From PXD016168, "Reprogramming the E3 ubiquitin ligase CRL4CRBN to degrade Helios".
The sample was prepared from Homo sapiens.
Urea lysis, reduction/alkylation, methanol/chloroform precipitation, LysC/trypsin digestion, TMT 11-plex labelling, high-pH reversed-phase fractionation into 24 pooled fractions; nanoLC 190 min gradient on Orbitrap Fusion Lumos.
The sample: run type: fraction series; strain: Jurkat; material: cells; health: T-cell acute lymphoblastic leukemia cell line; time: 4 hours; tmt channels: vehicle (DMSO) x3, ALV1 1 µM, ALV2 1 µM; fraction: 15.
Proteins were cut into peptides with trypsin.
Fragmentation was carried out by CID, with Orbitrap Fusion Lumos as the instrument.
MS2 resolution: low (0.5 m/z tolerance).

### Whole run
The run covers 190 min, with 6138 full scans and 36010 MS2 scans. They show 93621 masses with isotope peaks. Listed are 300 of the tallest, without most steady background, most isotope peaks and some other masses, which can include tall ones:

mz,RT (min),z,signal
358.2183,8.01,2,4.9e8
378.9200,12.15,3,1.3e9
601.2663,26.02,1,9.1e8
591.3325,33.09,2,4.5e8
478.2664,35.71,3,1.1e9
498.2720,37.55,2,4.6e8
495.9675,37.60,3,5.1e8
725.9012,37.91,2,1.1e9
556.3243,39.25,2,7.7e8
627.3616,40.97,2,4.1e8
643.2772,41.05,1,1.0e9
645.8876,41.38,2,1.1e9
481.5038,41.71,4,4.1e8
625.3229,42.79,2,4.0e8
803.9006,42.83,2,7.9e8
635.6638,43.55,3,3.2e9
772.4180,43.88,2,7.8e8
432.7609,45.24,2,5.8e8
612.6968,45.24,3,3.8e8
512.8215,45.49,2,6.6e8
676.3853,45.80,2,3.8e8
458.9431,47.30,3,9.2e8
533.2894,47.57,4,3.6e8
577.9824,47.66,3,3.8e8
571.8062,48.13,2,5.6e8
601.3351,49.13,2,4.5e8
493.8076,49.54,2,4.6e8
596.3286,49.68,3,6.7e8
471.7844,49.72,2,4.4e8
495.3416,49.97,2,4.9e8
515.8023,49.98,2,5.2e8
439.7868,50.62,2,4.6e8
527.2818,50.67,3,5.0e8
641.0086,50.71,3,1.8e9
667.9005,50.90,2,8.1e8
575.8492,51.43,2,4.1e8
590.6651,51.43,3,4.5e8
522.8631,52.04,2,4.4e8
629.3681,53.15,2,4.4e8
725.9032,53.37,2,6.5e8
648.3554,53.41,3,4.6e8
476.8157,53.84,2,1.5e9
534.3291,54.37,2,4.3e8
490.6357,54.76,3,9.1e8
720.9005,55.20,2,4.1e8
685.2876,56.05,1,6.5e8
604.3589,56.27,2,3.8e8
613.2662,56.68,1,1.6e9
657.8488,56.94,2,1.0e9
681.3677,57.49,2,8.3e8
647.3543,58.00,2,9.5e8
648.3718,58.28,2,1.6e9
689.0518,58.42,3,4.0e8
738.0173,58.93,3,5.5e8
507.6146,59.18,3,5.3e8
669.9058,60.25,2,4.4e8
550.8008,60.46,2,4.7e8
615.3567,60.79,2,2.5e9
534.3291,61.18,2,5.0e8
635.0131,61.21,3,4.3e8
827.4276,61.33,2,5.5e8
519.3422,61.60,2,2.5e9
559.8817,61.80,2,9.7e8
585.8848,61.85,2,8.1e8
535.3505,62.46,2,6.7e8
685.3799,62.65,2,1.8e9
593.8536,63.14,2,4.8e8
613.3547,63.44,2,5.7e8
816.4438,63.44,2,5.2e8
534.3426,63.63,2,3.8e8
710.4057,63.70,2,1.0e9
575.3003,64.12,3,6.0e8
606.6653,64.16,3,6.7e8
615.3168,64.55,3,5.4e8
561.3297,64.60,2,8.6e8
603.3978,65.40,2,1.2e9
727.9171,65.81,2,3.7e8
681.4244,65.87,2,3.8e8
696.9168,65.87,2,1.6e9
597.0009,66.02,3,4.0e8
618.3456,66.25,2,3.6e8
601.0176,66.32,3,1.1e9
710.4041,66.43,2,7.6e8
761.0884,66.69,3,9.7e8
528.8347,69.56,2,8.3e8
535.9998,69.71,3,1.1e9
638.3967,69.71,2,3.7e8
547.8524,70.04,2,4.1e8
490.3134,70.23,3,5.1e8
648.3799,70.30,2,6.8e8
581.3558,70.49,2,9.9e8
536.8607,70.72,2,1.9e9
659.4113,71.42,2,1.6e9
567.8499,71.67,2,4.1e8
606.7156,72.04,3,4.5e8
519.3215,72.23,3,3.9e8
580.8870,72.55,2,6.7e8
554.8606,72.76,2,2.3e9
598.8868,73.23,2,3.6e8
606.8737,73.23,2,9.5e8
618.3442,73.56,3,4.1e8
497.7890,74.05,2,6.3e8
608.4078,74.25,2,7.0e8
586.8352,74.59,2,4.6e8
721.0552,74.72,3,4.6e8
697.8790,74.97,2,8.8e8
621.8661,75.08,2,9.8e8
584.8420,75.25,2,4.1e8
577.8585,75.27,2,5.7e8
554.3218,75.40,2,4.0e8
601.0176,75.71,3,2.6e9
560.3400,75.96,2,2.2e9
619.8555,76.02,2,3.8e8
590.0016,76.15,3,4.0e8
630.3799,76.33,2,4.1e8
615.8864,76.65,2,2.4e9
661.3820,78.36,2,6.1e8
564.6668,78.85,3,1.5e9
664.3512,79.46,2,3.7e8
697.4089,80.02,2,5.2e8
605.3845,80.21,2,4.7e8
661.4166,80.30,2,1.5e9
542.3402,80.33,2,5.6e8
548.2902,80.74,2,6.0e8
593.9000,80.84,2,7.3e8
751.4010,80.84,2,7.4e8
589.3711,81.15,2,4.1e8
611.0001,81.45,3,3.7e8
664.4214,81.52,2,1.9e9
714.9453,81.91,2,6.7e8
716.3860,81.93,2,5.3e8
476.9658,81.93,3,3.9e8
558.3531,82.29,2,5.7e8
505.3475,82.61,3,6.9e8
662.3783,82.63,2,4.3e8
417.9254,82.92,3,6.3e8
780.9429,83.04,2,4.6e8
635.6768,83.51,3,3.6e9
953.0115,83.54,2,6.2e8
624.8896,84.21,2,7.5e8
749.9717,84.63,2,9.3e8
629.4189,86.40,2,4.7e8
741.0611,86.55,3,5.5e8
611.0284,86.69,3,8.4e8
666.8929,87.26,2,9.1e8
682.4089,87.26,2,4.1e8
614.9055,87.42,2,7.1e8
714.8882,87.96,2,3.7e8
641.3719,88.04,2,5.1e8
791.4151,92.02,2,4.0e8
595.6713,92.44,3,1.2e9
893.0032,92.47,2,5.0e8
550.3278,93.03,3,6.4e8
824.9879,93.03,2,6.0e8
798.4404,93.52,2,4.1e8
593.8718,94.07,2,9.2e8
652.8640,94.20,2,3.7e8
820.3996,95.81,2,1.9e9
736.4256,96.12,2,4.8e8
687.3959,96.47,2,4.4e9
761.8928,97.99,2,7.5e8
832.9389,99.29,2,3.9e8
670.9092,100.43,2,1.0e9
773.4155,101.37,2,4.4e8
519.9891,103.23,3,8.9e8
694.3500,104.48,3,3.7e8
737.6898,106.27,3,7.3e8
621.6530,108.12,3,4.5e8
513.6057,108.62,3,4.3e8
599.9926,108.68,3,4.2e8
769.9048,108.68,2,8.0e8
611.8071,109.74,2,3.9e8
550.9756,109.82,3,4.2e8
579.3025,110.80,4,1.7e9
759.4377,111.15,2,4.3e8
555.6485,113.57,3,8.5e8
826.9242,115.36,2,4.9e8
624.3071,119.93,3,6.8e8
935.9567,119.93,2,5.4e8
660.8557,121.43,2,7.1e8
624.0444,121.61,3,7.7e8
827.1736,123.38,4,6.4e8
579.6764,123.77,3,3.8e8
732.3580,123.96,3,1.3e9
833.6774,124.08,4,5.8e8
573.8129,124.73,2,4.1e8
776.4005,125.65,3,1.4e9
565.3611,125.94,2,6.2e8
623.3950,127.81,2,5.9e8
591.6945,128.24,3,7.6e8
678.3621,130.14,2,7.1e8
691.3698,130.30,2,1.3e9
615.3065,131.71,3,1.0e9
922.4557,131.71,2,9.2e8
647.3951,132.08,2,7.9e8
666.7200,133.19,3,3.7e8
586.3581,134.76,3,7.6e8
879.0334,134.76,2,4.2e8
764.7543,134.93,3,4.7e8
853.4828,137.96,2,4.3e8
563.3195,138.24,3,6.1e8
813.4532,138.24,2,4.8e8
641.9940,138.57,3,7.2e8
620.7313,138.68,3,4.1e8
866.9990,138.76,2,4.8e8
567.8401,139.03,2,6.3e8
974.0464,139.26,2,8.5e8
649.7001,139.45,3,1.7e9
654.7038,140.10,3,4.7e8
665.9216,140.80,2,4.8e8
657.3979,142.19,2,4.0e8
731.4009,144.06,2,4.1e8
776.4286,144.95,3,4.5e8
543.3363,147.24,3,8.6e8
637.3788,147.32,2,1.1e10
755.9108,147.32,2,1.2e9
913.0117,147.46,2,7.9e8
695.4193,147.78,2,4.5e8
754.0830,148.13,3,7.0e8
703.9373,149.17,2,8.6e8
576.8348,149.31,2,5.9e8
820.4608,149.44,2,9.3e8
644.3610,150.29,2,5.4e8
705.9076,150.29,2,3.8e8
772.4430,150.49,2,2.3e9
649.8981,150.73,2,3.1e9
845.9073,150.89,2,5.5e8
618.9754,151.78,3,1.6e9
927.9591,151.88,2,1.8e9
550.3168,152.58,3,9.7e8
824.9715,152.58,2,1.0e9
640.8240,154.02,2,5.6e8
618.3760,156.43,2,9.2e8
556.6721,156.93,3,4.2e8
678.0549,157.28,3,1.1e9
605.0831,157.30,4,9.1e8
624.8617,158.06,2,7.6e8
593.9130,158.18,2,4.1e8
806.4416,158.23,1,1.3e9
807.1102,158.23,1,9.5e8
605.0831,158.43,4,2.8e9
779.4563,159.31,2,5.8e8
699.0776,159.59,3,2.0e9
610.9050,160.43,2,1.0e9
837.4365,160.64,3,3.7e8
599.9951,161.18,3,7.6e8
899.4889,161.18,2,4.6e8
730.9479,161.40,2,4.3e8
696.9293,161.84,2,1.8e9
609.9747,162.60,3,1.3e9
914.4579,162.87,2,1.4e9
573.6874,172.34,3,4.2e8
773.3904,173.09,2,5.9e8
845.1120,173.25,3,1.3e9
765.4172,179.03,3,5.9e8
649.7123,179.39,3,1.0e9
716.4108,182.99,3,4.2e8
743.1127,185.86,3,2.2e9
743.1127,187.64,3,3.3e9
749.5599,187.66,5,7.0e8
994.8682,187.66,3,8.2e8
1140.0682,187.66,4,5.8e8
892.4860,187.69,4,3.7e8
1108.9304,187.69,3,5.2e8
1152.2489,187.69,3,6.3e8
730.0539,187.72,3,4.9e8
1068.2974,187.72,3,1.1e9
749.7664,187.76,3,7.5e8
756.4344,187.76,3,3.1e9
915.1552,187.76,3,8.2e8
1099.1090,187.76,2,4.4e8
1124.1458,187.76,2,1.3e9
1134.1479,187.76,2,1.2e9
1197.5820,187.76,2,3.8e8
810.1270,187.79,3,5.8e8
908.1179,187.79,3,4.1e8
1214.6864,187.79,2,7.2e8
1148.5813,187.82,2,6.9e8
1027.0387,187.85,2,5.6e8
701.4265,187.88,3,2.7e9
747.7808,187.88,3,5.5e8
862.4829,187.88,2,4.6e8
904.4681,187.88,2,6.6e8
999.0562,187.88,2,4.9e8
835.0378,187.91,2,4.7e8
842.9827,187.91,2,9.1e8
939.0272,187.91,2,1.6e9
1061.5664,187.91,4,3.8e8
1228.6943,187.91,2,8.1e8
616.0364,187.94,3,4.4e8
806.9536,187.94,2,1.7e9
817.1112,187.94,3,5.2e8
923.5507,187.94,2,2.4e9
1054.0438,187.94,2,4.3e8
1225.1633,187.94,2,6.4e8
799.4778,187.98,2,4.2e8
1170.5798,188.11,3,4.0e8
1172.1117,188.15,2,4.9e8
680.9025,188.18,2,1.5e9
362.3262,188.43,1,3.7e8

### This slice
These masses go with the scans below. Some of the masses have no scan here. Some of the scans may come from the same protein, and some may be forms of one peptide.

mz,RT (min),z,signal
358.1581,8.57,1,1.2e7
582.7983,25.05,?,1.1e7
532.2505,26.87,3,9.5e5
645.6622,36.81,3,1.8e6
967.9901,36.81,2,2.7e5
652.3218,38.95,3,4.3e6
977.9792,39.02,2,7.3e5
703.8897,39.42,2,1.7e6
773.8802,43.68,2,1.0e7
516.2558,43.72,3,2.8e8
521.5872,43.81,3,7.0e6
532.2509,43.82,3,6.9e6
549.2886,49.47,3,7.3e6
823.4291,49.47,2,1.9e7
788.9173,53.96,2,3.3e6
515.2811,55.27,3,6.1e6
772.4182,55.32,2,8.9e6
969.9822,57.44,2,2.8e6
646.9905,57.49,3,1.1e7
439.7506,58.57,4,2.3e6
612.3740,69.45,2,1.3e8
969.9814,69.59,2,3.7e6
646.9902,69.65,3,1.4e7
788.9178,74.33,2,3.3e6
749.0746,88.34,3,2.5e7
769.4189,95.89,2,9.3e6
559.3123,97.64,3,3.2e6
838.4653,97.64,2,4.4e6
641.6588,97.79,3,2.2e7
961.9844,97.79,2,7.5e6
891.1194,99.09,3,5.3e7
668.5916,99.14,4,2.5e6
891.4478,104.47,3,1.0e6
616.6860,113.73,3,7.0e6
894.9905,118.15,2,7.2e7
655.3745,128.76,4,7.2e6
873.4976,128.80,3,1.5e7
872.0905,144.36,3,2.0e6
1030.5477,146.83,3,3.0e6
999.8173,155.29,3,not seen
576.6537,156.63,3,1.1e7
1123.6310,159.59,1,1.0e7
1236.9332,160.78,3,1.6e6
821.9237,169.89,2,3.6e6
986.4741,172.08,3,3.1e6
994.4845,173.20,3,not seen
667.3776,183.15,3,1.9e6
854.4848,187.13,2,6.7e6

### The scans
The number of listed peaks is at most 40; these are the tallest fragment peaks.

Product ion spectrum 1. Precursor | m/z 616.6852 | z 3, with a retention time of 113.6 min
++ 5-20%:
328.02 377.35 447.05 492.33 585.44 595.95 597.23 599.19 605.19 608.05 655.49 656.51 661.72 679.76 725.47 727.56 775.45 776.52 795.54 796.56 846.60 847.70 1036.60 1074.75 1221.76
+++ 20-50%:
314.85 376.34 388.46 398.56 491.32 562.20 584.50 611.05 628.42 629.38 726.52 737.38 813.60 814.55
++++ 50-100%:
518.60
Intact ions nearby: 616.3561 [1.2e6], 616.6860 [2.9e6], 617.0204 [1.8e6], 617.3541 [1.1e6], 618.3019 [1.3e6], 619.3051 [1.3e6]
Rank 1: [TMT6plex]-AVLAAASPYFHDK[TMT6plex]
Certainty: 0.99
Interpreted peaks:
mz,ion
376.34,y1
491.32,y2
628.42,y3
314.85,y3++
775.45,y4
388.46,y4++
518.60,y6++
562.20,y7++
597.23,y8++
584.50,b4
655.49,b5
726.52,b6
813.60,b7
679.76,b11++
737.38,b12++
795.54,b7-H2O
447.05,b8-H2O++
398.56,b7-H2O++ or y8+++
377.35,y1 13C
492.33,y2 13C
629.38,y3 13C
727.56,b6 13C

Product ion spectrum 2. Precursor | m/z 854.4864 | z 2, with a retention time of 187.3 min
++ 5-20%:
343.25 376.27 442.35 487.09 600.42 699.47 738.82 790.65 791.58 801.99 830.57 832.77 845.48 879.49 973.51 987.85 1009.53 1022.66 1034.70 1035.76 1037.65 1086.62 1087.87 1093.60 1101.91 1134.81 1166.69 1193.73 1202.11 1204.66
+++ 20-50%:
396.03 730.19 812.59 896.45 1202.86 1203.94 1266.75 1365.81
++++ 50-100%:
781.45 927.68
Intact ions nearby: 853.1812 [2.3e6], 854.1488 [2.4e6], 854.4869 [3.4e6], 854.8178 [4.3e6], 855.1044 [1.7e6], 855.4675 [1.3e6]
Rank 1: [TMT6plex]-LVGTVLN[Deamidated]GYLC[Carbamidomethyl]LR
Certainty: 0.99
Interpreted peaks:
mz,ion
781.45,y6
896.45,y7
1009.53,y8
1266.75,y11
1365.81,y12
343.25,b1
442.35,b2
600.42,b4
699.47,b5
812.59,b6
927.68,b7
879.49,y7-NH3
845.48,parent-H2O++

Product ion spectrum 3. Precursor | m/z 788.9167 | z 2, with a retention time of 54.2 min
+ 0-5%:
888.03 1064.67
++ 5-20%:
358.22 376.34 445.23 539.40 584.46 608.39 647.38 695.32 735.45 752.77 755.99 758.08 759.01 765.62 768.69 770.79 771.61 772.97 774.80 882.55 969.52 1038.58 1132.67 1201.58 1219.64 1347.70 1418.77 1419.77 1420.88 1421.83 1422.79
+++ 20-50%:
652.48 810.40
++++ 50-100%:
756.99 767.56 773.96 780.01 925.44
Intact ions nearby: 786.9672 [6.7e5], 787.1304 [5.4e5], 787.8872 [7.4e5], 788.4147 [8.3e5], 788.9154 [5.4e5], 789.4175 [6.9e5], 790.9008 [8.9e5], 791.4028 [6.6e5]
Rank 1: [TMT6plex]-GASYSDDIYK[TMT6plex]
Certainty: 0.99
Interpreted peaks:
mz,ion
376.34,y1
539.40,y2
652.48,y3
767.56,y4
882.55,y5
969.52,y6
1132.67,y7
1219.64,y8
358.22,b2
445.23,b3
608.39,b4
695.32,b5
810.40,b6
925.44,b7
1038.58,b8
1201.58,b9
780.01,parent-H2O++
768.69,y4 13C

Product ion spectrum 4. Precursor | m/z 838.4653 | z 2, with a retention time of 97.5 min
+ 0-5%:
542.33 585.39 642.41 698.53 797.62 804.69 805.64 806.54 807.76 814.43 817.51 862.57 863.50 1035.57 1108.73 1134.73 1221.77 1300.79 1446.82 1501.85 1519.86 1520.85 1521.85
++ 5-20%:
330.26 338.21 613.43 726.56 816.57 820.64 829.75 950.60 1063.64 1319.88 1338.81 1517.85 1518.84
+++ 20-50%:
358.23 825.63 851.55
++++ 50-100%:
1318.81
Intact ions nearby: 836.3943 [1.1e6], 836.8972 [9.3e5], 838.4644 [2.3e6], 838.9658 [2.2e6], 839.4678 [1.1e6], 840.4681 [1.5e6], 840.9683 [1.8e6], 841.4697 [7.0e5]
Rank 1: [TMT6plex]-QPSALVPSVTEYR
Certainty: 0.99
Interpreted peaks:
mz,ion
338.21,y2
851.55,y7
950.60,y8
1063.64,y9
1134.73,y10
1221.77,y11
1318.81,y12
358.23,b1
542.33,b3
613.43,b4
726.56,b5
825.63,b6
1108.73,b9
1338.81,b11
1501.85,b12
1300.79,y12-H2O
330.26,a1
698.53,a5
829.75,parent-H2O++
1319.88,y12 13C

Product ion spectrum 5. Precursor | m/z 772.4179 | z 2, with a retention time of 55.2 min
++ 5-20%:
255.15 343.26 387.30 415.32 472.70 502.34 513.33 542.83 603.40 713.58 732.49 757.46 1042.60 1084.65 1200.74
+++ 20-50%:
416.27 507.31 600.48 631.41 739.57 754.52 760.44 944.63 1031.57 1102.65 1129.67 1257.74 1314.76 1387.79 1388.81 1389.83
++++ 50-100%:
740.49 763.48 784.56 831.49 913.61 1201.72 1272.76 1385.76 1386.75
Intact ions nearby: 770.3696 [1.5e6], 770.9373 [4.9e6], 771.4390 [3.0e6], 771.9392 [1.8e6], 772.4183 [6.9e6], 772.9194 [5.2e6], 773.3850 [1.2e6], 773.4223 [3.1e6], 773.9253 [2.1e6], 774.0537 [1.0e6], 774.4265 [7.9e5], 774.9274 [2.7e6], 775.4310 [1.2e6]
Rank 1: [TMT6plex]-GGASEEALSAVAPR
Certainty: 0.99
Interpreted peaks:
mz,ion
343.26,y3
513.33,y5
600.48,y6
713.58,y7
784.56,y8
913.61,y9
1042.60,y10
1129.67,y11
1200.74,y12
1257.74,y13
415.32,b3
502.34,b4
631.41,b5
760.44,b6
831.49,b7
944.63,b8
1031.57,b9
1102.65,b10
1201.72,b11
1272.76,b12
255.15,y2-NH3
1084.65,b10-H2O
387.30,a3
603.40,a5
732.49,a6
763.48,parent-H2O++

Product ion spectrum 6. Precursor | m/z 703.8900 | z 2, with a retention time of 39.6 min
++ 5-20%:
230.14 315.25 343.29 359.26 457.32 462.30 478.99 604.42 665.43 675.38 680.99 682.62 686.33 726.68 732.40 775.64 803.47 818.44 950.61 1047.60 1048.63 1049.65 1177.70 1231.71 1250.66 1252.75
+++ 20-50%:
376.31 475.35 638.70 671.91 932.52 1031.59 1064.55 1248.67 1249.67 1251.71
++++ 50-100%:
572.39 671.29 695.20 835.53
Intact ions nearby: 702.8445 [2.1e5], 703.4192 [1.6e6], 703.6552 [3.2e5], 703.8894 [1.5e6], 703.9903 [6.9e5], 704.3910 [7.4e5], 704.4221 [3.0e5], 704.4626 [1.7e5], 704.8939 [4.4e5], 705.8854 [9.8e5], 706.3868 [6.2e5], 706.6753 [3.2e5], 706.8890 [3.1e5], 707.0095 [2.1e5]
Rank 1: [TMT6plex]-INDC[Carbamidomethyl]AEVK[TMT6plex]
Certainty: 0.99
Interpreted peaks:
mz,ion
376.31,y1
475.35,y2
604.42,y3
675.38,y4
835.53,y5
950.61,y6
1064.55,y7
343.29,b1
457.32,b2
572.39,b3
732.40,b4
803.47,b5
932.52,b6
1031.59,b7
359.26,y1-NH3
818.44,y5-NH3
1047.60,y7-NH3
315.25,a1
695.20,parent-H2O++

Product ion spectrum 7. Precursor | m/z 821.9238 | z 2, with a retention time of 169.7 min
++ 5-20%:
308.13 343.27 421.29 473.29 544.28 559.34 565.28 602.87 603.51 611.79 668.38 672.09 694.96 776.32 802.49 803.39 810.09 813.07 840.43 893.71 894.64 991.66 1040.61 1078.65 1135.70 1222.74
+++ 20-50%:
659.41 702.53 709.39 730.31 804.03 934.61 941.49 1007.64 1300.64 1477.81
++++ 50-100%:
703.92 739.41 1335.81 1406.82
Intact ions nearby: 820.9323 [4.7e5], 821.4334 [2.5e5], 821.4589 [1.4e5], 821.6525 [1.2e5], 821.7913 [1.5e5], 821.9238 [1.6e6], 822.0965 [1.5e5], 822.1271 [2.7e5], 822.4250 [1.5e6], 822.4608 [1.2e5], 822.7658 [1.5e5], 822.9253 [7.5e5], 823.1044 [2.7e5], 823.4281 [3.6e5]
Rank 1: [TMT6plex]-LPYVTMGSGSLAAM[Oxidation]
Certainty: 0.99
Interpreted peaks:
mz,ion
308.13,y3
421.29,y4
565.28,y6
709.39,y8
840.43,y9
941.49,y10
1040.61,y11
1300.64,y13
343.27,b1
603.51,b3
702.53,b4
934.61,b6
991.66,b7
1078.65,b8
1135.70,b9
1222.74,b10
1335.81,b11
1406.82,b12
1477.81,b13
813.07,parent-H2O++

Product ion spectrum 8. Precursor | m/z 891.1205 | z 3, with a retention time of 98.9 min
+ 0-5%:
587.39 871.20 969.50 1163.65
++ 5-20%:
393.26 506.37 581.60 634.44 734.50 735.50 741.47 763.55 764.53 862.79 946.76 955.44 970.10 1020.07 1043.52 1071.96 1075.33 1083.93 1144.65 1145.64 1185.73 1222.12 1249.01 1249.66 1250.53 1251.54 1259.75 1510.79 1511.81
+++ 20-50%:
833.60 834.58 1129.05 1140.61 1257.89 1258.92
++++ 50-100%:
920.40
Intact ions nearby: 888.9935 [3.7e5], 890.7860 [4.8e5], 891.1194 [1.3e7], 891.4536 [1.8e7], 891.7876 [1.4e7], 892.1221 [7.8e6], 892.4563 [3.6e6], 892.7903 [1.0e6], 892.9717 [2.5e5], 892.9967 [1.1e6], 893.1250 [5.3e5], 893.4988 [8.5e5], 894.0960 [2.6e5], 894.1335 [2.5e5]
Rank 1: [TMT6plex]-YLQEQNRPYSSQDVFGNLQR
Certainty: 0.99
Interpreted peaks:
mz,ion
587.39,y5
734.50,y6
833.60,y7
1163.65,y10
1510.79,y13
955.44,y16++
1083.93,y18++
393.26,b1
506.37,b2
634.44,b3
763.55,b4
581.60,b7++
862.79,b12++
920.40,b13++
969.50,b14++
1071.96,b16++
1144.65,b7-NH3
764.53,b4 13C
834.58,y7 13C

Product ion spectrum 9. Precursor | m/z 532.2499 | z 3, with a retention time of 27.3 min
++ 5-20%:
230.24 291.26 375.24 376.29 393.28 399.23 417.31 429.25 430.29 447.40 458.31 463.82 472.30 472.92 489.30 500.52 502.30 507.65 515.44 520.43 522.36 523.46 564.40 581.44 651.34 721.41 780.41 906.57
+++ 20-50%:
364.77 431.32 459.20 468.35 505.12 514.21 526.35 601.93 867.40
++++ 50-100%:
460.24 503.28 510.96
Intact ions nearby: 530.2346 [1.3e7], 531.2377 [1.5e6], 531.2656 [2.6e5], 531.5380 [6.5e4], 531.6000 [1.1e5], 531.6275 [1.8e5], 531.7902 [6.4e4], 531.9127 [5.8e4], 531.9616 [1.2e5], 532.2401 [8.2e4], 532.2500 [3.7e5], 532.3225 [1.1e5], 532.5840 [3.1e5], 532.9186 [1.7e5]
Rank 1: [TMT6plex]-THLM[Oxidation]SEEEW[Dioxidation]R
Certainty: 0.90
Interpreted peaks:
mz,ion
393.28,y2
522.36,y3
651.34,y4
780.41,y5
867.40,y6
507.65,y7++
564.40,y8++
468.35,b2
581.44,b3
291.26,b3++
364.77,b4++
472.92,b6++
601.93,b8++
375.24,y2-H2O
399.23,b5-H2O++
463.82,b6-H2O++
526.35,parent-H2O+++

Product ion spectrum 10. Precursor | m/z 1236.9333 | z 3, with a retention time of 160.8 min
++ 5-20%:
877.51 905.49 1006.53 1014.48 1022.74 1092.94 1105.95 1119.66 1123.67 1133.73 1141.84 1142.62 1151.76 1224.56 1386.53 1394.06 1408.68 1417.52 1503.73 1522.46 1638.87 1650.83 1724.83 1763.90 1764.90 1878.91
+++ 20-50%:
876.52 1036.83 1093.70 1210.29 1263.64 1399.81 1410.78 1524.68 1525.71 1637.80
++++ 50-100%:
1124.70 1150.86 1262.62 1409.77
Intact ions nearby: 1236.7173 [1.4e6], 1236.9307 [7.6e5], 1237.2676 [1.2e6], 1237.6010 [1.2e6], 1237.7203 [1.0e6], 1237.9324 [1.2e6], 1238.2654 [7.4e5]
Rank 1: [TMT6plex]-NSSSVSNTLTNGC[Carbamidomethyl]VINGHLDFPSTTPLSGMESR
Certainty: 0.90
Interpreted peaks:
mz,ion
876.52,y8
1262.62,y12
1409.77,y13
1524.68,y14
1637.80,y15
905.49,b7
1006.53,b8
1119.66,b9
1650.83,b14
1763.90,b15
1036.83,b18++
1092.94,b19++
1150.86,b20++
1224.56,b21++
1417.52,b25++
1522.46,b27++
1408.68,b25-NH3++ or b25-H2O++
1263.64,y12 13C
1410.78,y13 13C
1525.71,y14 13C
1638.87,y15 13C
1764.90,b15 13C

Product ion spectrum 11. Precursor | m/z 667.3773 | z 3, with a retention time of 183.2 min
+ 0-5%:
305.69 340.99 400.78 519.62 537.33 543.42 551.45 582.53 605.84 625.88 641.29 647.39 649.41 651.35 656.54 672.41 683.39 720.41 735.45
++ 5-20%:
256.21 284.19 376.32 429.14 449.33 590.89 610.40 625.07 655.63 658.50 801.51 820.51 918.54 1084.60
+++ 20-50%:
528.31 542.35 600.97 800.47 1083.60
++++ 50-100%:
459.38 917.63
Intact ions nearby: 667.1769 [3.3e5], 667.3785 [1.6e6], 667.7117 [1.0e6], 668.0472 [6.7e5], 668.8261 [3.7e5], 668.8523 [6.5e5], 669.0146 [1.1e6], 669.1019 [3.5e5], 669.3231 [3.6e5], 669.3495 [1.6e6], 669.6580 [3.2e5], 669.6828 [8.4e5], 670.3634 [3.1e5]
Rank 1: [TMT6plex]-ELAEQPWPPLPAGPLR
Certainty: 0.90
Interpreted peaks:
mz,ion
610.40,y6
305.69,y6++
820.51,y8
917.63,y9
459.38,y9++
600.97,y11++
672.41,b4
800.47,b5
449.33,b6++
1083.60,b7
542.35,b7++
590.89,b8++
720.41,y13-H2O++
735.45,b11-H2O++
801.51,b5 13C
918.54,y9 13C
1084.60,b7 13C

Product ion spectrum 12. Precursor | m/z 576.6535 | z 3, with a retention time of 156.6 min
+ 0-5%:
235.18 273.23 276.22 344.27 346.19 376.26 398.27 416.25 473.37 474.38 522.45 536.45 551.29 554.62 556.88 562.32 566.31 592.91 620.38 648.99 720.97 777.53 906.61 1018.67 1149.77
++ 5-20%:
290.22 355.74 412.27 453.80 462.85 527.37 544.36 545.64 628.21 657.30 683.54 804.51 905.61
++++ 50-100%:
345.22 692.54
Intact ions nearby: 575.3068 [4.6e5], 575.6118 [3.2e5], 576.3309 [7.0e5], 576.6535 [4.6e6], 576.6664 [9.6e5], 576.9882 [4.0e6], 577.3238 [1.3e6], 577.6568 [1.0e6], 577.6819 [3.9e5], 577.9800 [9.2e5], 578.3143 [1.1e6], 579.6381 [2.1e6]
Rank 1: [TMT6plex]-DPHMLTFLQQLR
Certainty: 0.99
Interpreted peaks:
mz,ion
416.25,y3
544.36,y4
804.51,y6
905.61,y7
1018.67,y8
1149.77,y9
692.54,y11++
345.22,b1
290.22,b3++
355.74,b4++
412.27,b5++
462.85,b6++
536.45,b7++
592.91,b8++
720.97,b10++
777.53,b11++
398.27,y3-H2O
683.54,y11-H2O++
527.37,y4-NH3 or b7-H2O++
657.30,y5 or b9++
906.61,y7 13C

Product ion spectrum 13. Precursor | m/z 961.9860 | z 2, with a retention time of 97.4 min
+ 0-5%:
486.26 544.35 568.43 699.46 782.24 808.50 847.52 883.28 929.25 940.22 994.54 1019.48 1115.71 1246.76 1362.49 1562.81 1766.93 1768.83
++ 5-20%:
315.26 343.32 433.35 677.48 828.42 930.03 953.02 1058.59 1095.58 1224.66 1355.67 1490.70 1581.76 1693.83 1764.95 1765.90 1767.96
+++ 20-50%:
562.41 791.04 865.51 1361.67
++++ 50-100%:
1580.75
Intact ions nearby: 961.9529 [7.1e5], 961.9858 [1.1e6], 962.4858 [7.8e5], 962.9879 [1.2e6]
Rank 1: [TMT6plex]-LPQMETEGMDEGK[TMT6plex]
Certainty: 0.99
Interpreted peaks:
mz,ion
433.35,y2
562.41,y3
677.48,y4
808.50,y5
865.51,y6
994.54,y7
1095.58,y8
1224.66,y9
1355.67,y10
1580.75,y12
791.04,y12++
343.32,b1
568.43,b3
699.46,b4
828.42,b5
1058.59,b7
1115.71,b8
1246.76,b9
1361.67,b10
1490.70,b11
544.35,y3-H2O
847.52,y6-H2O
1562.81,y12-H2O
315.26,a1
953.02,parent-H2O++
1362.49,b10 13C
1581.76,y12 13C

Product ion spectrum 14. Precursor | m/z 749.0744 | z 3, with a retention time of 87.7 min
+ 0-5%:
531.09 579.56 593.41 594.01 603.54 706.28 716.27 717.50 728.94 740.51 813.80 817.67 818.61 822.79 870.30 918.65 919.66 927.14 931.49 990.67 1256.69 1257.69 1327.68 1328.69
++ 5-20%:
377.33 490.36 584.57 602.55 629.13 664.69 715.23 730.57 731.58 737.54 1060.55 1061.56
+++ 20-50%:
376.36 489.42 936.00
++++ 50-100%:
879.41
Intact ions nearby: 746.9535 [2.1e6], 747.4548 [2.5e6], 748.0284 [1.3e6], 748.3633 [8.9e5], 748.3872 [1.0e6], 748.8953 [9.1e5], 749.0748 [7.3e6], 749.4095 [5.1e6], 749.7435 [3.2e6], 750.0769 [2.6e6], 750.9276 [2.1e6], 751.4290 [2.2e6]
Rank 1: [TMT6plex]-SQQNDEEPVATSQLLK[TMT6plex]
Certainty: 0.99
Interpreted peaks:
mz,ion
376.36,y1
489.42,y2
602.55,y3
730.57,y4
817.67,y5
918.65,y6
593.41,y9++
931.49,b6
1060.55,b7
579.56,b8++
1256.69,b9
629.13,b9++
1327.68,b10
664.69,b10++
715.23,b11++
879.41,b14++
377.33,y1 13C
490.36,y2 13C
603.54,y3 13C
818.61,y5 13C

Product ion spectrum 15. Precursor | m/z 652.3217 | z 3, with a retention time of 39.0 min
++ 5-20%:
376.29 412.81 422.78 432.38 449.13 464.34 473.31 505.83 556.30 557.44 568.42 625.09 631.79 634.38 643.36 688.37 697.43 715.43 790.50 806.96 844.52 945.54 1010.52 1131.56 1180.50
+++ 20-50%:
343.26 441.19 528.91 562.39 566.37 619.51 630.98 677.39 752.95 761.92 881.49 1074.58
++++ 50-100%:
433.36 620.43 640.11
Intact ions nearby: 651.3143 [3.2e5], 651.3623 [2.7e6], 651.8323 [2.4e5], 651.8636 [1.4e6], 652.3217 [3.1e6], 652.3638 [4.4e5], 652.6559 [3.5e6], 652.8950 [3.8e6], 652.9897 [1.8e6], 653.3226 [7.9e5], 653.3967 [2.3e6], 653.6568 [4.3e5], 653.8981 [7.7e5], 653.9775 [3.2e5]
Against scan 13, the neutral mass is about 31.99 Da heavier. The peaks in common include scan 13's b1, b3, y2, y3 and y4. Shifted by that mass, divided by the ion's charge: scan 13's y12++ to 806.96.
Rank 1: [TMT6plex]-LPQM[Oxidation]ETEGM[Oxidation]DEGK[TMT6plex]
Certainty: 0.99
Interpreted peaks:
mz,ion
376.29,y1
433.36,y2
562.39,y3
677.39,y4
412.81,y5++
881.49,y6
441.19,y6++
1010.52,y7
505.83,y7++
556.30,y8++
806.96,y12++
343.26,b1
568.42,b3
715.43,b4
844.52,b5
422.78,b5++
945.54,b6
473.31,b6++
1074.58,b7
1131.56,b8
566.37,b8++
640.11,b9++
761.92,b11++
790.50,b12++
432.38,y6-H2O++
464.34,b6-H2O++
528.91,b7-H2O++
557.44,b8-H2O++
630.98,b9-H2O++
688.37,b10-H2O++
752.95,b11-H2O++
697.43,b4-H2O or b10++

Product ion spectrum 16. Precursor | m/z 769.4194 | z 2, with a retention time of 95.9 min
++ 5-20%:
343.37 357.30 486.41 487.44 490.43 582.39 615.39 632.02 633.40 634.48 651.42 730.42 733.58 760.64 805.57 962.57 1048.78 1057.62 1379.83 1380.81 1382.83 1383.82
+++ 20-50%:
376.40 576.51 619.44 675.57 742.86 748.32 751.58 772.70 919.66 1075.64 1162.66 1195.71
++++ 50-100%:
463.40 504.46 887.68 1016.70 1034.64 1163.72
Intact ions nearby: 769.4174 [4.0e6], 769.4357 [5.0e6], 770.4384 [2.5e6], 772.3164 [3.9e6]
Rank 1: TSSVFEDPVISK[TMT6plex]
Certainty: 0.99
Interpreted peaks:
mz,ion
376.40,y1
463.40,y2
576.51,y3
675.57,y4
772.70,y5
887.68,y6
1016.70,y7
1163.72,y8
582.39,y8++
632.02,y9++
651.42,b6
962.57,b9
1075.64,b10
1162.66,b11
357.30,b4-H2O
633.40,b6-H2O
1057.62,b10-H2O
760.64,parent-H2O++

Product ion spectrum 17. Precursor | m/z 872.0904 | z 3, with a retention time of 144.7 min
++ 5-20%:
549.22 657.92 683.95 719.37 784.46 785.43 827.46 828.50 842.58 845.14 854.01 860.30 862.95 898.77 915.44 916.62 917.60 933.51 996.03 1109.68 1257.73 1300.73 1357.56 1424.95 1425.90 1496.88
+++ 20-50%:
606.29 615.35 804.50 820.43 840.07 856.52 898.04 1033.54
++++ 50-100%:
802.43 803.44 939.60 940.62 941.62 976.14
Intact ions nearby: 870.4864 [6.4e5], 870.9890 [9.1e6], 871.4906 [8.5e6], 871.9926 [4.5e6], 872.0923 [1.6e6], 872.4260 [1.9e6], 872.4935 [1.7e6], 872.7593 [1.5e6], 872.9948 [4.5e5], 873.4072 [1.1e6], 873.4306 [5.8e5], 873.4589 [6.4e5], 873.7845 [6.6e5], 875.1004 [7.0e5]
Rank 1: [TMT6plex]-AQWPQSEDEGPLNLTLDSDGGR
Certainty: 0.90
Interpreted peaks:
mz,ion
606.29,y6
719.37,y7
820.43,y8
933.51,y9
1257.73,y12
657.92,y13++
615.35,b3
1300.73,b9
1357.56,b10
784.46,b12++
898.04,b14++
802.43,y8-H2O
915.44,y9-H2O
939.60,b15-H2O++
996.03,b16-H2O++

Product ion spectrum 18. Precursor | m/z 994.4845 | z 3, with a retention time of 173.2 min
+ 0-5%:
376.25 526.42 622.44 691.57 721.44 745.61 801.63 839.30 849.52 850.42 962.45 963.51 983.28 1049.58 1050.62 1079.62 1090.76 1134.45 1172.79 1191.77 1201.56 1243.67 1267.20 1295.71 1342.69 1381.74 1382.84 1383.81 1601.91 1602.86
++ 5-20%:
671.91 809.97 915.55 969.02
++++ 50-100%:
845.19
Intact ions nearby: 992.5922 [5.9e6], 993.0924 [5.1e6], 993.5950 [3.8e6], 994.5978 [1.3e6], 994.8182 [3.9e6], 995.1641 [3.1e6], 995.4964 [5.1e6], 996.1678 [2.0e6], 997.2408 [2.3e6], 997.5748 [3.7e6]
Rank 1: [TMT6plex]-TYINQLSMNSPEMSEC[Carbamidomethyl]DILHTLR
Certainty: 0.90
Interpreted peaks:
mz,ion
721.44,b4
962.45,b6
1381.74,b10
969.02,b15-H2O++

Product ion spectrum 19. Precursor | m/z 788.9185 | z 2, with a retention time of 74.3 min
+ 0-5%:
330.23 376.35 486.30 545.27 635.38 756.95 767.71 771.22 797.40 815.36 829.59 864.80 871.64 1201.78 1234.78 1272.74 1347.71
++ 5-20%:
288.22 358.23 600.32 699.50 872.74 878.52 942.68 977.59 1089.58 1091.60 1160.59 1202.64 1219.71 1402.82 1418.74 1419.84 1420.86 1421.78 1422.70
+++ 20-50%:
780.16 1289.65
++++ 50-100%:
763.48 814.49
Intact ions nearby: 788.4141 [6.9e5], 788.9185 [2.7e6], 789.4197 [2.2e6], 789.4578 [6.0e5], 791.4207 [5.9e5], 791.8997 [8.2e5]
Rank 1: [TMT6plex]-QQNVN[Deamidated]GAFAELR
Certainty: 0.99
Interpreted peaks:
mz,ion
288.22,y2
635.38,y5
763.48,y7
878.52,y8
977.59,y9
1091.60,y10
1219.71,y11
358.23,b1
486.30,b2
600.32,b3
699.50,b4
814.49,b5
871.64,b6
942.68,b7
1089.58,b8
1160.59,b9
1289.65,b10
1402.82,b11
1201.78,y11-H2O
1202.64,y11-NH3
797.40,b5-NH3
1272.74,b10-NH3
330.23,a1
780.16,parent-H2O++
815.36,b5 13C

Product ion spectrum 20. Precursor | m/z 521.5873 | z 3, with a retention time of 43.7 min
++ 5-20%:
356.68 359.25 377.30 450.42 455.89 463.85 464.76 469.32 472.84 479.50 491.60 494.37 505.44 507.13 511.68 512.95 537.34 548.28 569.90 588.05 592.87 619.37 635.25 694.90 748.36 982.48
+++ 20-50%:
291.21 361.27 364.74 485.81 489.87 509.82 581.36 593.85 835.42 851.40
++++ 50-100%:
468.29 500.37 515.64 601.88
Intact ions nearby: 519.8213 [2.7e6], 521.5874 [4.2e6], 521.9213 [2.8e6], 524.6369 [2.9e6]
Compared with scan 9, the neutral mass is about 31.99 Da lighter. The peaks in common include that scan's b2, b3, b3++, b4++, b6++ and b8++. Moved by the same mass, divided by the ion's charge: scan 9's y2 to 361.27, y4 to 619.37, y5 to 748.36, y6 to 835.42, y7++ to 491.60.
Rank 1: [TMT6plex]-THLM[Oxidation]SEEEWR
Certainty: 0.99
Interpreted peaks:
mz,ion
361.27,y2
619.37,y4
748.36,y5
835.42,y6
982.48,y7
491.60,y7++
548.28,y8++
468.29,b2
581.36,b3
291.21,b3++
364.74,b4++
472.84,b6++
537.34,b7++
601.88,b8++
694.90,b9++
450.42,b2-H2O
463.85,b6-H2O++
592.87,b8-H2O++
515.64,parent-H2O+++
469.32,b2 13C

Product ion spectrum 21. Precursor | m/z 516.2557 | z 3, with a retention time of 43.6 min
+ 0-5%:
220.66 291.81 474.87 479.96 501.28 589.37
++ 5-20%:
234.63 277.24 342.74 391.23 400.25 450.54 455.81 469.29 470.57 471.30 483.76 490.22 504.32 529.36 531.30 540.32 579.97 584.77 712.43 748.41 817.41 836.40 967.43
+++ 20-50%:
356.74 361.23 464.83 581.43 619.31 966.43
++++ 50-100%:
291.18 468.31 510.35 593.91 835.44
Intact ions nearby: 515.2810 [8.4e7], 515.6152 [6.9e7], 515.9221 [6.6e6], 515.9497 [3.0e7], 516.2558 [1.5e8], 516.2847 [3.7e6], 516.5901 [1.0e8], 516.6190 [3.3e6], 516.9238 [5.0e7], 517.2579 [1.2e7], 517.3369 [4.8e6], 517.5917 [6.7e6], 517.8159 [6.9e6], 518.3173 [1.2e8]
Relative to scan 20, this peptide measures about 15.99 Da lighter. The peaks in common include that scan's b2, b3, b3++, y2, y4, y5 and y6. Shifted by that mass, divided by the ion's charge: that scan's b4++ to 356.74, b6++ to 464.83, b7++ to 529.36, b8++ to 593.91, y7 to 966.43.
Rank 1: [TMT6plex]-THLMSEEEWR
Certainty: 0.99
Interpreted peaks:
mz,ion
361.23,y2
490.22,y3
619.31,y4
748.41,y5
835.44,y6
966.43,y7
483.76,y7++
540.32,y8++
468.31,b2
234.63,b2++
581.43,b3
291.18,b3++
712.43,b4
356.74,b4++
400.25,b5++
464.83,b6++
529.36,b7++
593.91,b8++
817.41,y6-H2O
474.87,y7-H2O++
531.30,y8-H2O++
391.23,b5-H2O++
455.81,b6-H2O++
584.77,b8-H2O++
510.35,parent-H2O+++
469.29,b2 13C
836.40,y6 13C
967.43,y7 13C

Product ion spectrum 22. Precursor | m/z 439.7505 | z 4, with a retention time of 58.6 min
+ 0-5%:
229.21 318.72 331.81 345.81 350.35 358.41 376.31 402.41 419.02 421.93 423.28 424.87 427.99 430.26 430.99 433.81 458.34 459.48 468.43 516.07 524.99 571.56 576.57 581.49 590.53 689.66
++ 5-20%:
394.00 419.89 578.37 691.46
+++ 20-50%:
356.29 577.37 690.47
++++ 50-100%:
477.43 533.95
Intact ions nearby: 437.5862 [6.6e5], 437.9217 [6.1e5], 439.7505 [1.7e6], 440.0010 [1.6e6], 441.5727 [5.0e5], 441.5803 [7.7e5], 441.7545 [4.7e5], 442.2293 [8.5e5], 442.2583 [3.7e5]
Rank 1: [TMT6plex]-AEFILDSTHHK[TMT6plex]
Certainty: 0.99
Interpreted peaks:
mz,ion
419.89,y5++
477.43,y6++
533.95,y7++
356.29,y7+++
590.53,y8++
430.26,b2
577.37,b3
690.47,b4
578.37,b3 13C
691.46,b4 13C

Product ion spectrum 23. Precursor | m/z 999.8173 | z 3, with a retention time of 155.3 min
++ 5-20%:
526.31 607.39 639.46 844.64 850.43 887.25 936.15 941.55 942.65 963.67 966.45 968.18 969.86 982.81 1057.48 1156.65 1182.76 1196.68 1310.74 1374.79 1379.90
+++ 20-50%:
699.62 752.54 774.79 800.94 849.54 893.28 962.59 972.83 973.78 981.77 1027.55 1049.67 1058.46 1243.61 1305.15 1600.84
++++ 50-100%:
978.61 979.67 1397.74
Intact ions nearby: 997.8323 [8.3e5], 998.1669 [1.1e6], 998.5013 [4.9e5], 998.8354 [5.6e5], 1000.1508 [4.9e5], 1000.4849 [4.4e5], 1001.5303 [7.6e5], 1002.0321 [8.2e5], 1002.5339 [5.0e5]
Rank 1: [TMT6plex]-TYINQLSM[Oxidation]NSPEMSEC[Carbamidomethyl]DILHTLR
Certainty: 0.99
Interpreted peaks:
mz,ion
526.31,y4
639.46,y5
752.54,y6
1027.55,y8
1156.65,y9
1243.61,y10
1374.79,y11
1600.84,y13
800.94,y13++
844.64,y14++
607.39,b3
849.54,b5
962.59,b6
1049.67,b7
1196.68,b8
1310.74,b9
1397.74,b10
699.62,b10++
1305.15,b20++
850.43,b5 13C
963.67,b6 13C

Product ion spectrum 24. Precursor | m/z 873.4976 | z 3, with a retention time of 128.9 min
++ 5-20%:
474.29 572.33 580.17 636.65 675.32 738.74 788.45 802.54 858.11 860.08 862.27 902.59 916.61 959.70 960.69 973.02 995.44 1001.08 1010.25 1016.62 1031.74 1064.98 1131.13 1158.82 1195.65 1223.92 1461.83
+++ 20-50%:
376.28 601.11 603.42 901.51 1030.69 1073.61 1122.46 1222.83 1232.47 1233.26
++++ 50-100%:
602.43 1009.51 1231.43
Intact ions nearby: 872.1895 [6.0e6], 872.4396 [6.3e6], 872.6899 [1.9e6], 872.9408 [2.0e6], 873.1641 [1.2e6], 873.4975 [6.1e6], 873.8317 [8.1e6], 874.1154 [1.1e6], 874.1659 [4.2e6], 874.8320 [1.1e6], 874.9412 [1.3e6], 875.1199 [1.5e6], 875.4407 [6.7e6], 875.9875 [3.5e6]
Rank 1: [TMT6plex]-EDNSLLNQGFLQAK[TMT6plex]PEK[TMT6plex]
Certainty: 0.99
Interpreted peaks:
mz,ion
376.28,y1
602.43,y3
959.70,y4
1030.69,y5
1158.82,y6
580.17,y6++
636.65,y7++
738.74,y9++
802.54,y10++
973.02,y13++
1073.61,y15++
1131.13,y16++
474.29,b2
675.32,b4
788.45,b5
901.51,b6
572.33,b8++
601.11,b9++
1009.51,b14++
1122.46,b16++ or y16-NH3++
603.42,y3 13C
902.59,b6 13C
960.69,y4 13C
1031.74,y5 13C

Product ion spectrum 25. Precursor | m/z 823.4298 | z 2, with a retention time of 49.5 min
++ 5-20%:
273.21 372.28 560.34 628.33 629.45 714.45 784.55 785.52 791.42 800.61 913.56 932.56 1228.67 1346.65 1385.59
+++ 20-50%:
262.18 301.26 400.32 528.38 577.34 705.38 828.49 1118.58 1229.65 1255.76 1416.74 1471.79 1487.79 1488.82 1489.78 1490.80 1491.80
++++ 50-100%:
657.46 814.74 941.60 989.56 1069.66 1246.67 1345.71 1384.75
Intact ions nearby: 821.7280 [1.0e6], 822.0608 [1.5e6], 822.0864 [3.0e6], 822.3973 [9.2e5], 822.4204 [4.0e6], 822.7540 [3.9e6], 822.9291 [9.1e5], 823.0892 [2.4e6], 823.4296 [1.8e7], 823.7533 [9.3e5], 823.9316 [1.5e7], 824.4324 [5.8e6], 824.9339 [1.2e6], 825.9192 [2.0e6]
Rank 1: [TMT6plex]-AVQEGNIQWESR
Certainty: 0.99
Interpreted peaks:
mz,ion
262.18,y2
577.34,y4
705.38,y5
932.56,y7
989.56,y8
1118.58,y9
1246.67,y10
1345.71,y11
301.26,b1
400.32,b2
528.38,b3
657.46,b4
714.45,b5
828.49,b6
941.60,b7
1069.66,b8
1255.76,b9
1384.75,b10
1471.79,b11
1228.67,y10-H2O
1229.65,y10-NH3
273.21,a1
372.28,a2
629.45,a4
913.56,a7
814.74,parent-H2O++
1346.65,y11 13C
1385.59,b10 13C

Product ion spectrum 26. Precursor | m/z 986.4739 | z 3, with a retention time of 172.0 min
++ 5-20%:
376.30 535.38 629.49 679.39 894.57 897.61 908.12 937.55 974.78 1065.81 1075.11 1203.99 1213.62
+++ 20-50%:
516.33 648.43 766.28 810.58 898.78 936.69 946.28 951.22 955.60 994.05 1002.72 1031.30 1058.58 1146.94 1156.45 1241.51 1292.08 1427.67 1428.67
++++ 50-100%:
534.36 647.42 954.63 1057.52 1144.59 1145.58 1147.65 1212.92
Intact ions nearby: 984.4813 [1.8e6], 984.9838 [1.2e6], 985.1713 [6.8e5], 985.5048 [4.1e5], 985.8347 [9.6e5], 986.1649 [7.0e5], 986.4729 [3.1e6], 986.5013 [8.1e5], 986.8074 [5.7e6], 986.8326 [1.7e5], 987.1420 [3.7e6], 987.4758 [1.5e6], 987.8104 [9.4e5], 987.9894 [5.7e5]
Rank 1: [TMT6plex]-GNDYSQYSPWSC[Carbamidomethyl]DTIGSYIGTK[TMT6plex]
Certainty: 0.99
Interpreted peaks:
mz,ion
376.30,y1
534.36,y3
647.42,y4
810.58,y5
897.61,y6
954.63,y7
951.22,y15++
516.33,b3
679.39,b4
894.57,b6
1057.52,b7
1144.59,b8
1427.67,b10
946.28,b14++
1002.72,b15++
1031.30,b16++
1156.45,b18++
1212.92,b19++
629.49,y4-H2O
1146.94,b18-H2O++
1213.62,a9
766.28,b5 or y12++
1241.51,b9 or b20++
535.38,y3 13C
648.43,y4 13C
955.60,y7 13C
1058.58,b7 13C
1145.58,b8 13C
1428.67,b10 13C

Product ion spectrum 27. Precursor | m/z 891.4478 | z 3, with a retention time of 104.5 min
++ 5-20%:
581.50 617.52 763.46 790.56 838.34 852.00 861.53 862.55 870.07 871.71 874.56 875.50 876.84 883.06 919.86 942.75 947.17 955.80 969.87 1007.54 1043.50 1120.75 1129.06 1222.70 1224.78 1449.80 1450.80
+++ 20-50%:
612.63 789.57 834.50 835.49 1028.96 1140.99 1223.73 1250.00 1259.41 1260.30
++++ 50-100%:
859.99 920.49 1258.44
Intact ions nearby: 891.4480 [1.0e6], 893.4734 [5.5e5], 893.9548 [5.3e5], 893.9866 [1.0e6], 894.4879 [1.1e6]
Against scan 8, this peptide measures about 0.98 Da heavier. The peaks in common include scan 8's b4, b7++, b14++ and y16++.
Rank 1: [TMT6plex]-YLQEQNRPYSSQDVFGN[Deamidated]LQR
Certainty: 0.65
Runners-up: [TMT6plex]-YLQEQNRPYSSQDVFGNLQ[Deamidated]R 0.05; other 0.30
Positional isomers that this scan does not fully resolve.
Interpreted peaks for the leading candidate:
mz,ion
834.50,y7
955.80,y16++
1140.99,y19++
763.46,b4
581.50,b7++
1258.44,b8
919.86,b13++
969.87,b14++
1043.50,b15++
1129.06,b17++
1250.00,b19++
874.56,b5-NH3
789.57,b11-H2O++
617.52,y11-H2O++ or b3-NH3
835.49,y7 13C
875.50,b5-NH3 13C
1259.41,b8 13C

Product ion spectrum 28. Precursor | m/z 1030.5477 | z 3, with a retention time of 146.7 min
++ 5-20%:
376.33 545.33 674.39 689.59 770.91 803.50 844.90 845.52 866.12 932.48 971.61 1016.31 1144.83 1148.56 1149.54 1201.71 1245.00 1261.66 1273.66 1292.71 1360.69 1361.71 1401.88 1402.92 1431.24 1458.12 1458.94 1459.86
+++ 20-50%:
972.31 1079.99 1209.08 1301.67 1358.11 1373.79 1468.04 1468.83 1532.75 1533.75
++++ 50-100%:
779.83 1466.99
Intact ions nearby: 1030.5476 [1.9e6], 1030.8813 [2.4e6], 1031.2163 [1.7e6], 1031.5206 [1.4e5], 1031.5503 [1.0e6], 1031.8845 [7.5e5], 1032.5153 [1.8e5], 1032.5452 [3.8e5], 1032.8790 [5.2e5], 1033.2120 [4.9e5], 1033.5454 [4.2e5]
Rank 1: [TMT6plex]-DAEEEESELVGDRPTTLNSVSLLK[TMT6plex]
Certainty: 0.99
Interpreted peaks:
mz,ion
376.33,y1
689.59,y4
1401.88,y11
779.83,y12++
971.61,y16++
1079.99,y18++
1209.08,y20++
1273.66,y21++
545.33,b3
674.39,b4
803.50,b5
932.48,b6
1148.56,b8
1261.66,b9
1360.69,b10
1532.75,b12
844.90,b13++
1245.00,b21++
1358.11,b23++
1149.54,b8 13C
1361.71,b10 13C
1402.92,y11 13C
1533.75,b12 13C

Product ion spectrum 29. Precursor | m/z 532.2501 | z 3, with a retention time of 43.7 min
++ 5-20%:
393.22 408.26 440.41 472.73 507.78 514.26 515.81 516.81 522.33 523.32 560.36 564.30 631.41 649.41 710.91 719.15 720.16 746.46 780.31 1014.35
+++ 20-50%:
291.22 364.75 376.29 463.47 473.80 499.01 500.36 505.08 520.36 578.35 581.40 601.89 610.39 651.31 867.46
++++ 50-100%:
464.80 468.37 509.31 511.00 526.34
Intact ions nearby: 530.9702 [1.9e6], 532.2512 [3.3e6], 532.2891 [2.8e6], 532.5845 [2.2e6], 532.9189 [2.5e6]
Same precursor as scan 9, but 16 min later. Recurring here: scan 9's b8++, y2, y3, y4, y5, y6, y7++ and y8++.
Rank 1: [TMT6plex]-THLM[Oxidation]SEEEW[Dioxidation]R
Certainty: 0.90
Interpreted peaks:
mz,ion
393.22,y2
522.33,y3
651.31,y4
780.31,y5
867.46,y6
1014.35,y7
507.78,y7++
564.30,y8++
468.37,b2
581.40,b3
291.22,b3++
364.75,b4++
408.26,b5++
472.73,b6++
601.89,b8++
710.91,b9++
376.29,y2-NH3
440.41,a2
526.34,parent-H2O+++

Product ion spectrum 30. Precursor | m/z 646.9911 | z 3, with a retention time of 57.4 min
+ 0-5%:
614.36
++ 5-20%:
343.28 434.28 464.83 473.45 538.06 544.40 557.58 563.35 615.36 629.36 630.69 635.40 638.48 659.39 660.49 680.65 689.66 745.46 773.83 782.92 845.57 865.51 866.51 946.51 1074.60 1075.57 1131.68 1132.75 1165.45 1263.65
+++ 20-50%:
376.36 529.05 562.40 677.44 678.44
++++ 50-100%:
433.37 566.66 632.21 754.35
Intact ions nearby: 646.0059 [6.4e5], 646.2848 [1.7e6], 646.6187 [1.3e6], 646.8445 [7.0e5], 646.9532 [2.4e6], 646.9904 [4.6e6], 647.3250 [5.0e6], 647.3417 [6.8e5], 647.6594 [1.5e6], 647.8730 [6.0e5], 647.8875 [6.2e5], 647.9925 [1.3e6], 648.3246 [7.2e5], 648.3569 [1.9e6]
Relative to scan 15, the neutral mass is about 15.99 Da lighter. Recurring here: that scan's b6++, b7, b8, b8++, y1, y2, y3 and y4. Moved by the same mass, divided by the ion's charge: scan 15's b9++ to 632.21, y6 to 865.51.
Rank 1: [TMT6plex]-LPQM[Oxidation]ETEGMDEGK[TMT6plex]
Certainty: 0.99
Interpreted peaks:
mz,ion
376.36,y1
433.37,y2
562.40,y3
677.44,y4
865.51,y6
343.28,b1
473.45,b6++
1074.60,b7
538.06,b7++
1131.68,b8
566.66,b8++
632.21,b9++
689.66,b10++
544.40,y3-H2O
659.39,y4-H2O
529.05,b7-H2O++
557.58,b8-H2O++
680.65,b10-H2O++
434.28,y2 13C
563.35,y3 13C
678.44,y4 13C

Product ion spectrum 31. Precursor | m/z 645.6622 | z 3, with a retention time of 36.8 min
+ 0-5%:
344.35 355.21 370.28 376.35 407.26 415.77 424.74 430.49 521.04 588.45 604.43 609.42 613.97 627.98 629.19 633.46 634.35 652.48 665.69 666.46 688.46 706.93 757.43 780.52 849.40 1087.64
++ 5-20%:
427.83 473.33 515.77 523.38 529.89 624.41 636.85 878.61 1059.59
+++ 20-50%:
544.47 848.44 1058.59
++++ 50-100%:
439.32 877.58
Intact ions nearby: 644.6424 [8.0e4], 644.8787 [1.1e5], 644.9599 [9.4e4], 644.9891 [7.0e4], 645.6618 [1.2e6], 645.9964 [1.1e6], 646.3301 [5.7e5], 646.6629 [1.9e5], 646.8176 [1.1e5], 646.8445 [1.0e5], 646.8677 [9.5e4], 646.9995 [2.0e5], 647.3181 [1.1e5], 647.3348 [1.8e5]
Rank 1: [TMT6plex]-NENTC[Carbamidomethyl]PLPQEM[Oxidation]K[TMT6plex]
Certainty: 0.99
Interpreted peaks:
mz,ion
376.35,y1
523.38,y2
652.48,y3
780.52,y4
877.58,y5
439.32,y5++
1087.64,y7
544.47,y7++
624.41,y8++
344.35,b1
473.33,b2
688.46,b4
848.44,b5
1058.59,b7
529.89,b7++
706.93,b10++
633.46,b9-H2O++
849.40,b5 13C
878.61,y5 13C
1059.59,b7 13C

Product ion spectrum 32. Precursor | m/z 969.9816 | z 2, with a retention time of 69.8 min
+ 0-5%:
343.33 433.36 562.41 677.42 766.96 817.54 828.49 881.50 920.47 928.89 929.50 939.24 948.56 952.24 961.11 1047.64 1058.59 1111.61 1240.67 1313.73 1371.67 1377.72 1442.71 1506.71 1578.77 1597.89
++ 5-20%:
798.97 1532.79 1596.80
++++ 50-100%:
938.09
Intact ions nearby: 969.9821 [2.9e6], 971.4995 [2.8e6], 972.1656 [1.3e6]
Same neutral mass as scan 30, in a different charge state, but 12 min later. A modification may sit on another residue here, which would move the fragments between the two sites. Shared peaks include scan 30's b1, y2, y3 and y4.
Rank 1: [TMT6plex]-LPQMETEGM[Oxidation]DEGK[TMT6plex]
Certainty: 0.99
Interpreted peaks:
mz,ion
433.36,y2
562.41,y3
677.42,y4
881.50,y6
1596.80,y12
798.97,y12++
343.33,b1
828.49,b5
929.50,b6
1058.59,b7
1377.72,b10
1506.71,b11
1578.77,y12-H2O
961.11,parent-H2O++
1597.89,y12 13C

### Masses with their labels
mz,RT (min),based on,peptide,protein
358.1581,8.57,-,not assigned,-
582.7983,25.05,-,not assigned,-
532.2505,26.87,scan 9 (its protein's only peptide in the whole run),[TMT6plex]-THLM[Oxidation]SEEEW[Dioxidation]R,CKS2 (rests on one peptide)
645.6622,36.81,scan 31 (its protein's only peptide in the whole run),[TMT6plex]-NENTC[Carbamidomethyl]PLPQEM[Oxidation]K[TMT6plex],SECISBP2 (rests on one peptide)
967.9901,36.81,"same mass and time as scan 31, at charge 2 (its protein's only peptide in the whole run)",[TMT6plex]-NENTC[Carbamidomethyl]PLPQEM[Oxidation]K[TMT6plex],SECISBP2 (rests on one peptide)
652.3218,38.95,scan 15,[TMT6plex]-LPQM[Oxidation]ETEGM[Oxidation]DEGK[TMT6plex],UBR4
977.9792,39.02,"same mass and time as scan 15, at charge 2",[TMT6plex]-LPQM[Oxidation]ETEGM[Oxidation]DEGK[TMT6plex],UBR4
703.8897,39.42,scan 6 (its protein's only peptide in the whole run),[TMT6plex]-INDC[Carbamidomethyl]AEVK[TMT6plex],TNIP2 (rests on one peptide)
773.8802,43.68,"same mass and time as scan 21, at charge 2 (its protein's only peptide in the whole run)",[TMT6plex]-THLMSEEEWR,CKS2 (rests on one peptide)
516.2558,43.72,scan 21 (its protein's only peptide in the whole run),[TMT6plex]-THLMSEEEWR,CKS2 (rests on one peptide)
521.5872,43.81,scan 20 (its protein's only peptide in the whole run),[TMT6plex]-THLM[Oxidation]SEEEWR,CKS2 (rests on one peptide)
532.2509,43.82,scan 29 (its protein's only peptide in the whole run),[TMT6plex]-THLM[Oxidation]SEEEW[Dioxidation]R,CKS2 (rests on one peptide)
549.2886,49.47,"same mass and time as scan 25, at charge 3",[TMT6plex]-AVQEGNIQWESR,FBXO42
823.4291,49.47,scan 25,[TMT6plex]-AVQEGNIQWESR,FBXO42
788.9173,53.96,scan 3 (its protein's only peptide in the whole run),[TMT6plex]-GASYSDDIYK[TMT6plex],WDR17 (rests on one peptide)
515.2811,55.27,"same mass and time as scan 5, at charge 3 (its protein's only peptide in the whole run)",[TMT6plex]-GGASEEALSAVAPR,SYNJ2 (rests on one peptide)
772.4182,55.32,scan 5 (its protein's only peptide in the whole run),[TMT6plex]-GGASEEALSAVAPR,SYNJ2 (rests on one peptide)
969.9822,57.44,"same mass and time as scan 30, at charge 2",[TMT6plex]-LPQM[Oxidation]ETEGMDEGK[TMT6plex],UBR4
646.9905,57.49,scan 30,[TMT6plex]-LPQM[Oxidation]ETEGMDEGK[TMT6plex],UBR4
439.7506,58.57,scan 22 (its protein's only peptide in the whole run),[TMT6plex]-AEFILDSTHHK[TMT6plex],VPS13B (rests on one peptide)
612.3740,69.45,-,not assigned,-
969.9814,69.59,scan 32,[TMT6plex]-LPQMETEGM[Oxidation]DEGK[TMT6plex],UBR4
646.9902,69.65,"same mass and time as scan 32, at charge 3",[TMT6plex]-LPQMETEGM[Oxidation]DEGK[TMT6plex],UBR4
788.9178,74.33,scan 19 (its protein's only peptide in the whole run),[TMT6plex]-QQNVN[Deamidated]GAFAELR,TAL1 (or a close relative) (rests on one peptide)
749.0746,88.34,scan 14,[TMT6plex]-SQQNDEEPVATSQLLK[TMT6plex],UBR4
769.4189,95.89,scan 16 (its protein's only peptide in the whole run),TSSVFEDPVISK[TMT6plex],MRPS7 (rests on one peptide)
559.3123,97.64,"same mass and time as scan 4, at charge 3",[TMT6plex]-QPSALVPSVTEYR,MYBL2
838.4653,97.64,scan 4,[TMT6plex]-QPSALVPSVTEYR,MYBL2
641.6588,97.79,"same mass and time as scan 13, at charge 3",[TMT6plex]-LPQMETEGMDEGK[TMT6plex],UBR4
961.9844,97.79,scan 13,[TMT6plex]-LPQMETEGMDEGK[TMT6plex],UBR4
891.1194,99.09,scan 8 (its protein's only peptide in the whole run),[TMT6plex]-YLQEQNRPYSSQDVFGNLQR,PSMC3IP (rests on one peptide)
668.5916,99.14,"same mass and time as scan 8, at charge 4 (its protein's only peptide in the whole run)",[TMT6plex]-YLQEQNRPYSSQDVFGNLQR,PSMC3IP (rests on one peptide)
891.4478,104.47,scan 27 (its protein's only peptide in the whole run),[TMT6plex]-YLQEQNRPYSSQDVFGN[Deamidated]LQR (uncertain),"PSMC3IP, if the peptide is right (rests on one peptide)"
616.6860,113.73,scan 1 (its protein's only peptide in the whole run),[TMT6plex]-AVLAAASPYFHDK[TMT6plex],ZBTB9 (rests on one peptide)
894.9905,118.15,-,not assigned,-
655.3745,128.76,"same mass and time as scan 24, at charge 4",[TMT6plex]-EDNSLLNQGFLQAK[TMT6plex]PEK[TMT6plex],MYBL2
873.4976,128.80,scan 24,[TMT6plex]-EDNSLLNQGFLQAK[TMT6plex]PEK[TMT6plex],MYBL2
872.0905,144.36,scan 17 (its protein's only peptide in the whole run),[TMT6plex]-AQWPQSEDEGPLNLTLDSDGGR,a variant or close relative of WIZ (rests on one peptide)
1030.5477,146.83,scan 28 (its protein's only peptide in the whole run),[TMT6plex]-DAEEEESELVGDRPTTLNSVSLLK[TMT6plex],YLPM1 (rests on one peptide)
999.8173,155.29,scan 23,[TMT6plex]-TYINQLSM[Oxidation]NSPEMSEC[Carbamidomethyl]DILHTLR,UBR4
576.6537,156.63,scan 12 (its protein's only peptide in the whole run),[TMT6plex]-DPHMLTFLQQLR,DALRD3 (rests on one peptide)
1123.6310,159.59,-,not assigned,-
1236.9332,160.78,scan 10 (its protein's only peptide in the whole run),[TMT6plex]-NSSSVSNTLTNGC[Carbamidomethyl]VINGHLDFPSTTPLSGMESR,ANKRD10 (rests on one peptide)
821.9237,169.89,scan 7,[TMT6plex]-LPYVTMGSGSLAAM[Oxidation],PSMB7
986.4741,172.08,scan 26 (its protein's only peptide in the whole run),[TMT6plex]-GNDYSQYSPWSC[Carbamidomethyl]DTIGSYIGTK[TMT6plex],RC3H1 (rests on one peptide)
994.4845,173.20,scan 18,[TMT6plex]-TYINQLSMNSPEMSEC[Carbamidomethyl]DILHTLR,UBR4
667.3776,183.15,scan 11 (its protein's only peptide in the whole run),[TMT6plex]-ELAEQPWPPLPAGPLR,ATP13A2 (rests on one peptide)
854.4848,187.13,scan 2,[TMT6plex]-LVGTVLN[Deamidated]GYLC[Carbamidomethyl]LR,UBR4

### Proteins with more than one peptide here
- Scans 2, 13, 14, 15, 18, 23, 30 and 32: 4 peptides of E3 ubiquitin-protein ligase UBR4 (UBR4, Q5T4S7). These scans cover residues 1018-1040, 2596-2608, 3111-3126 and 4262-4274 of its 5183 residues.
- Scans 4 and 24: 2 peptides of Myb-related protein B (MYBL2, P10244). These scans cover residues 360-372 and 626-642 of its 700 residues.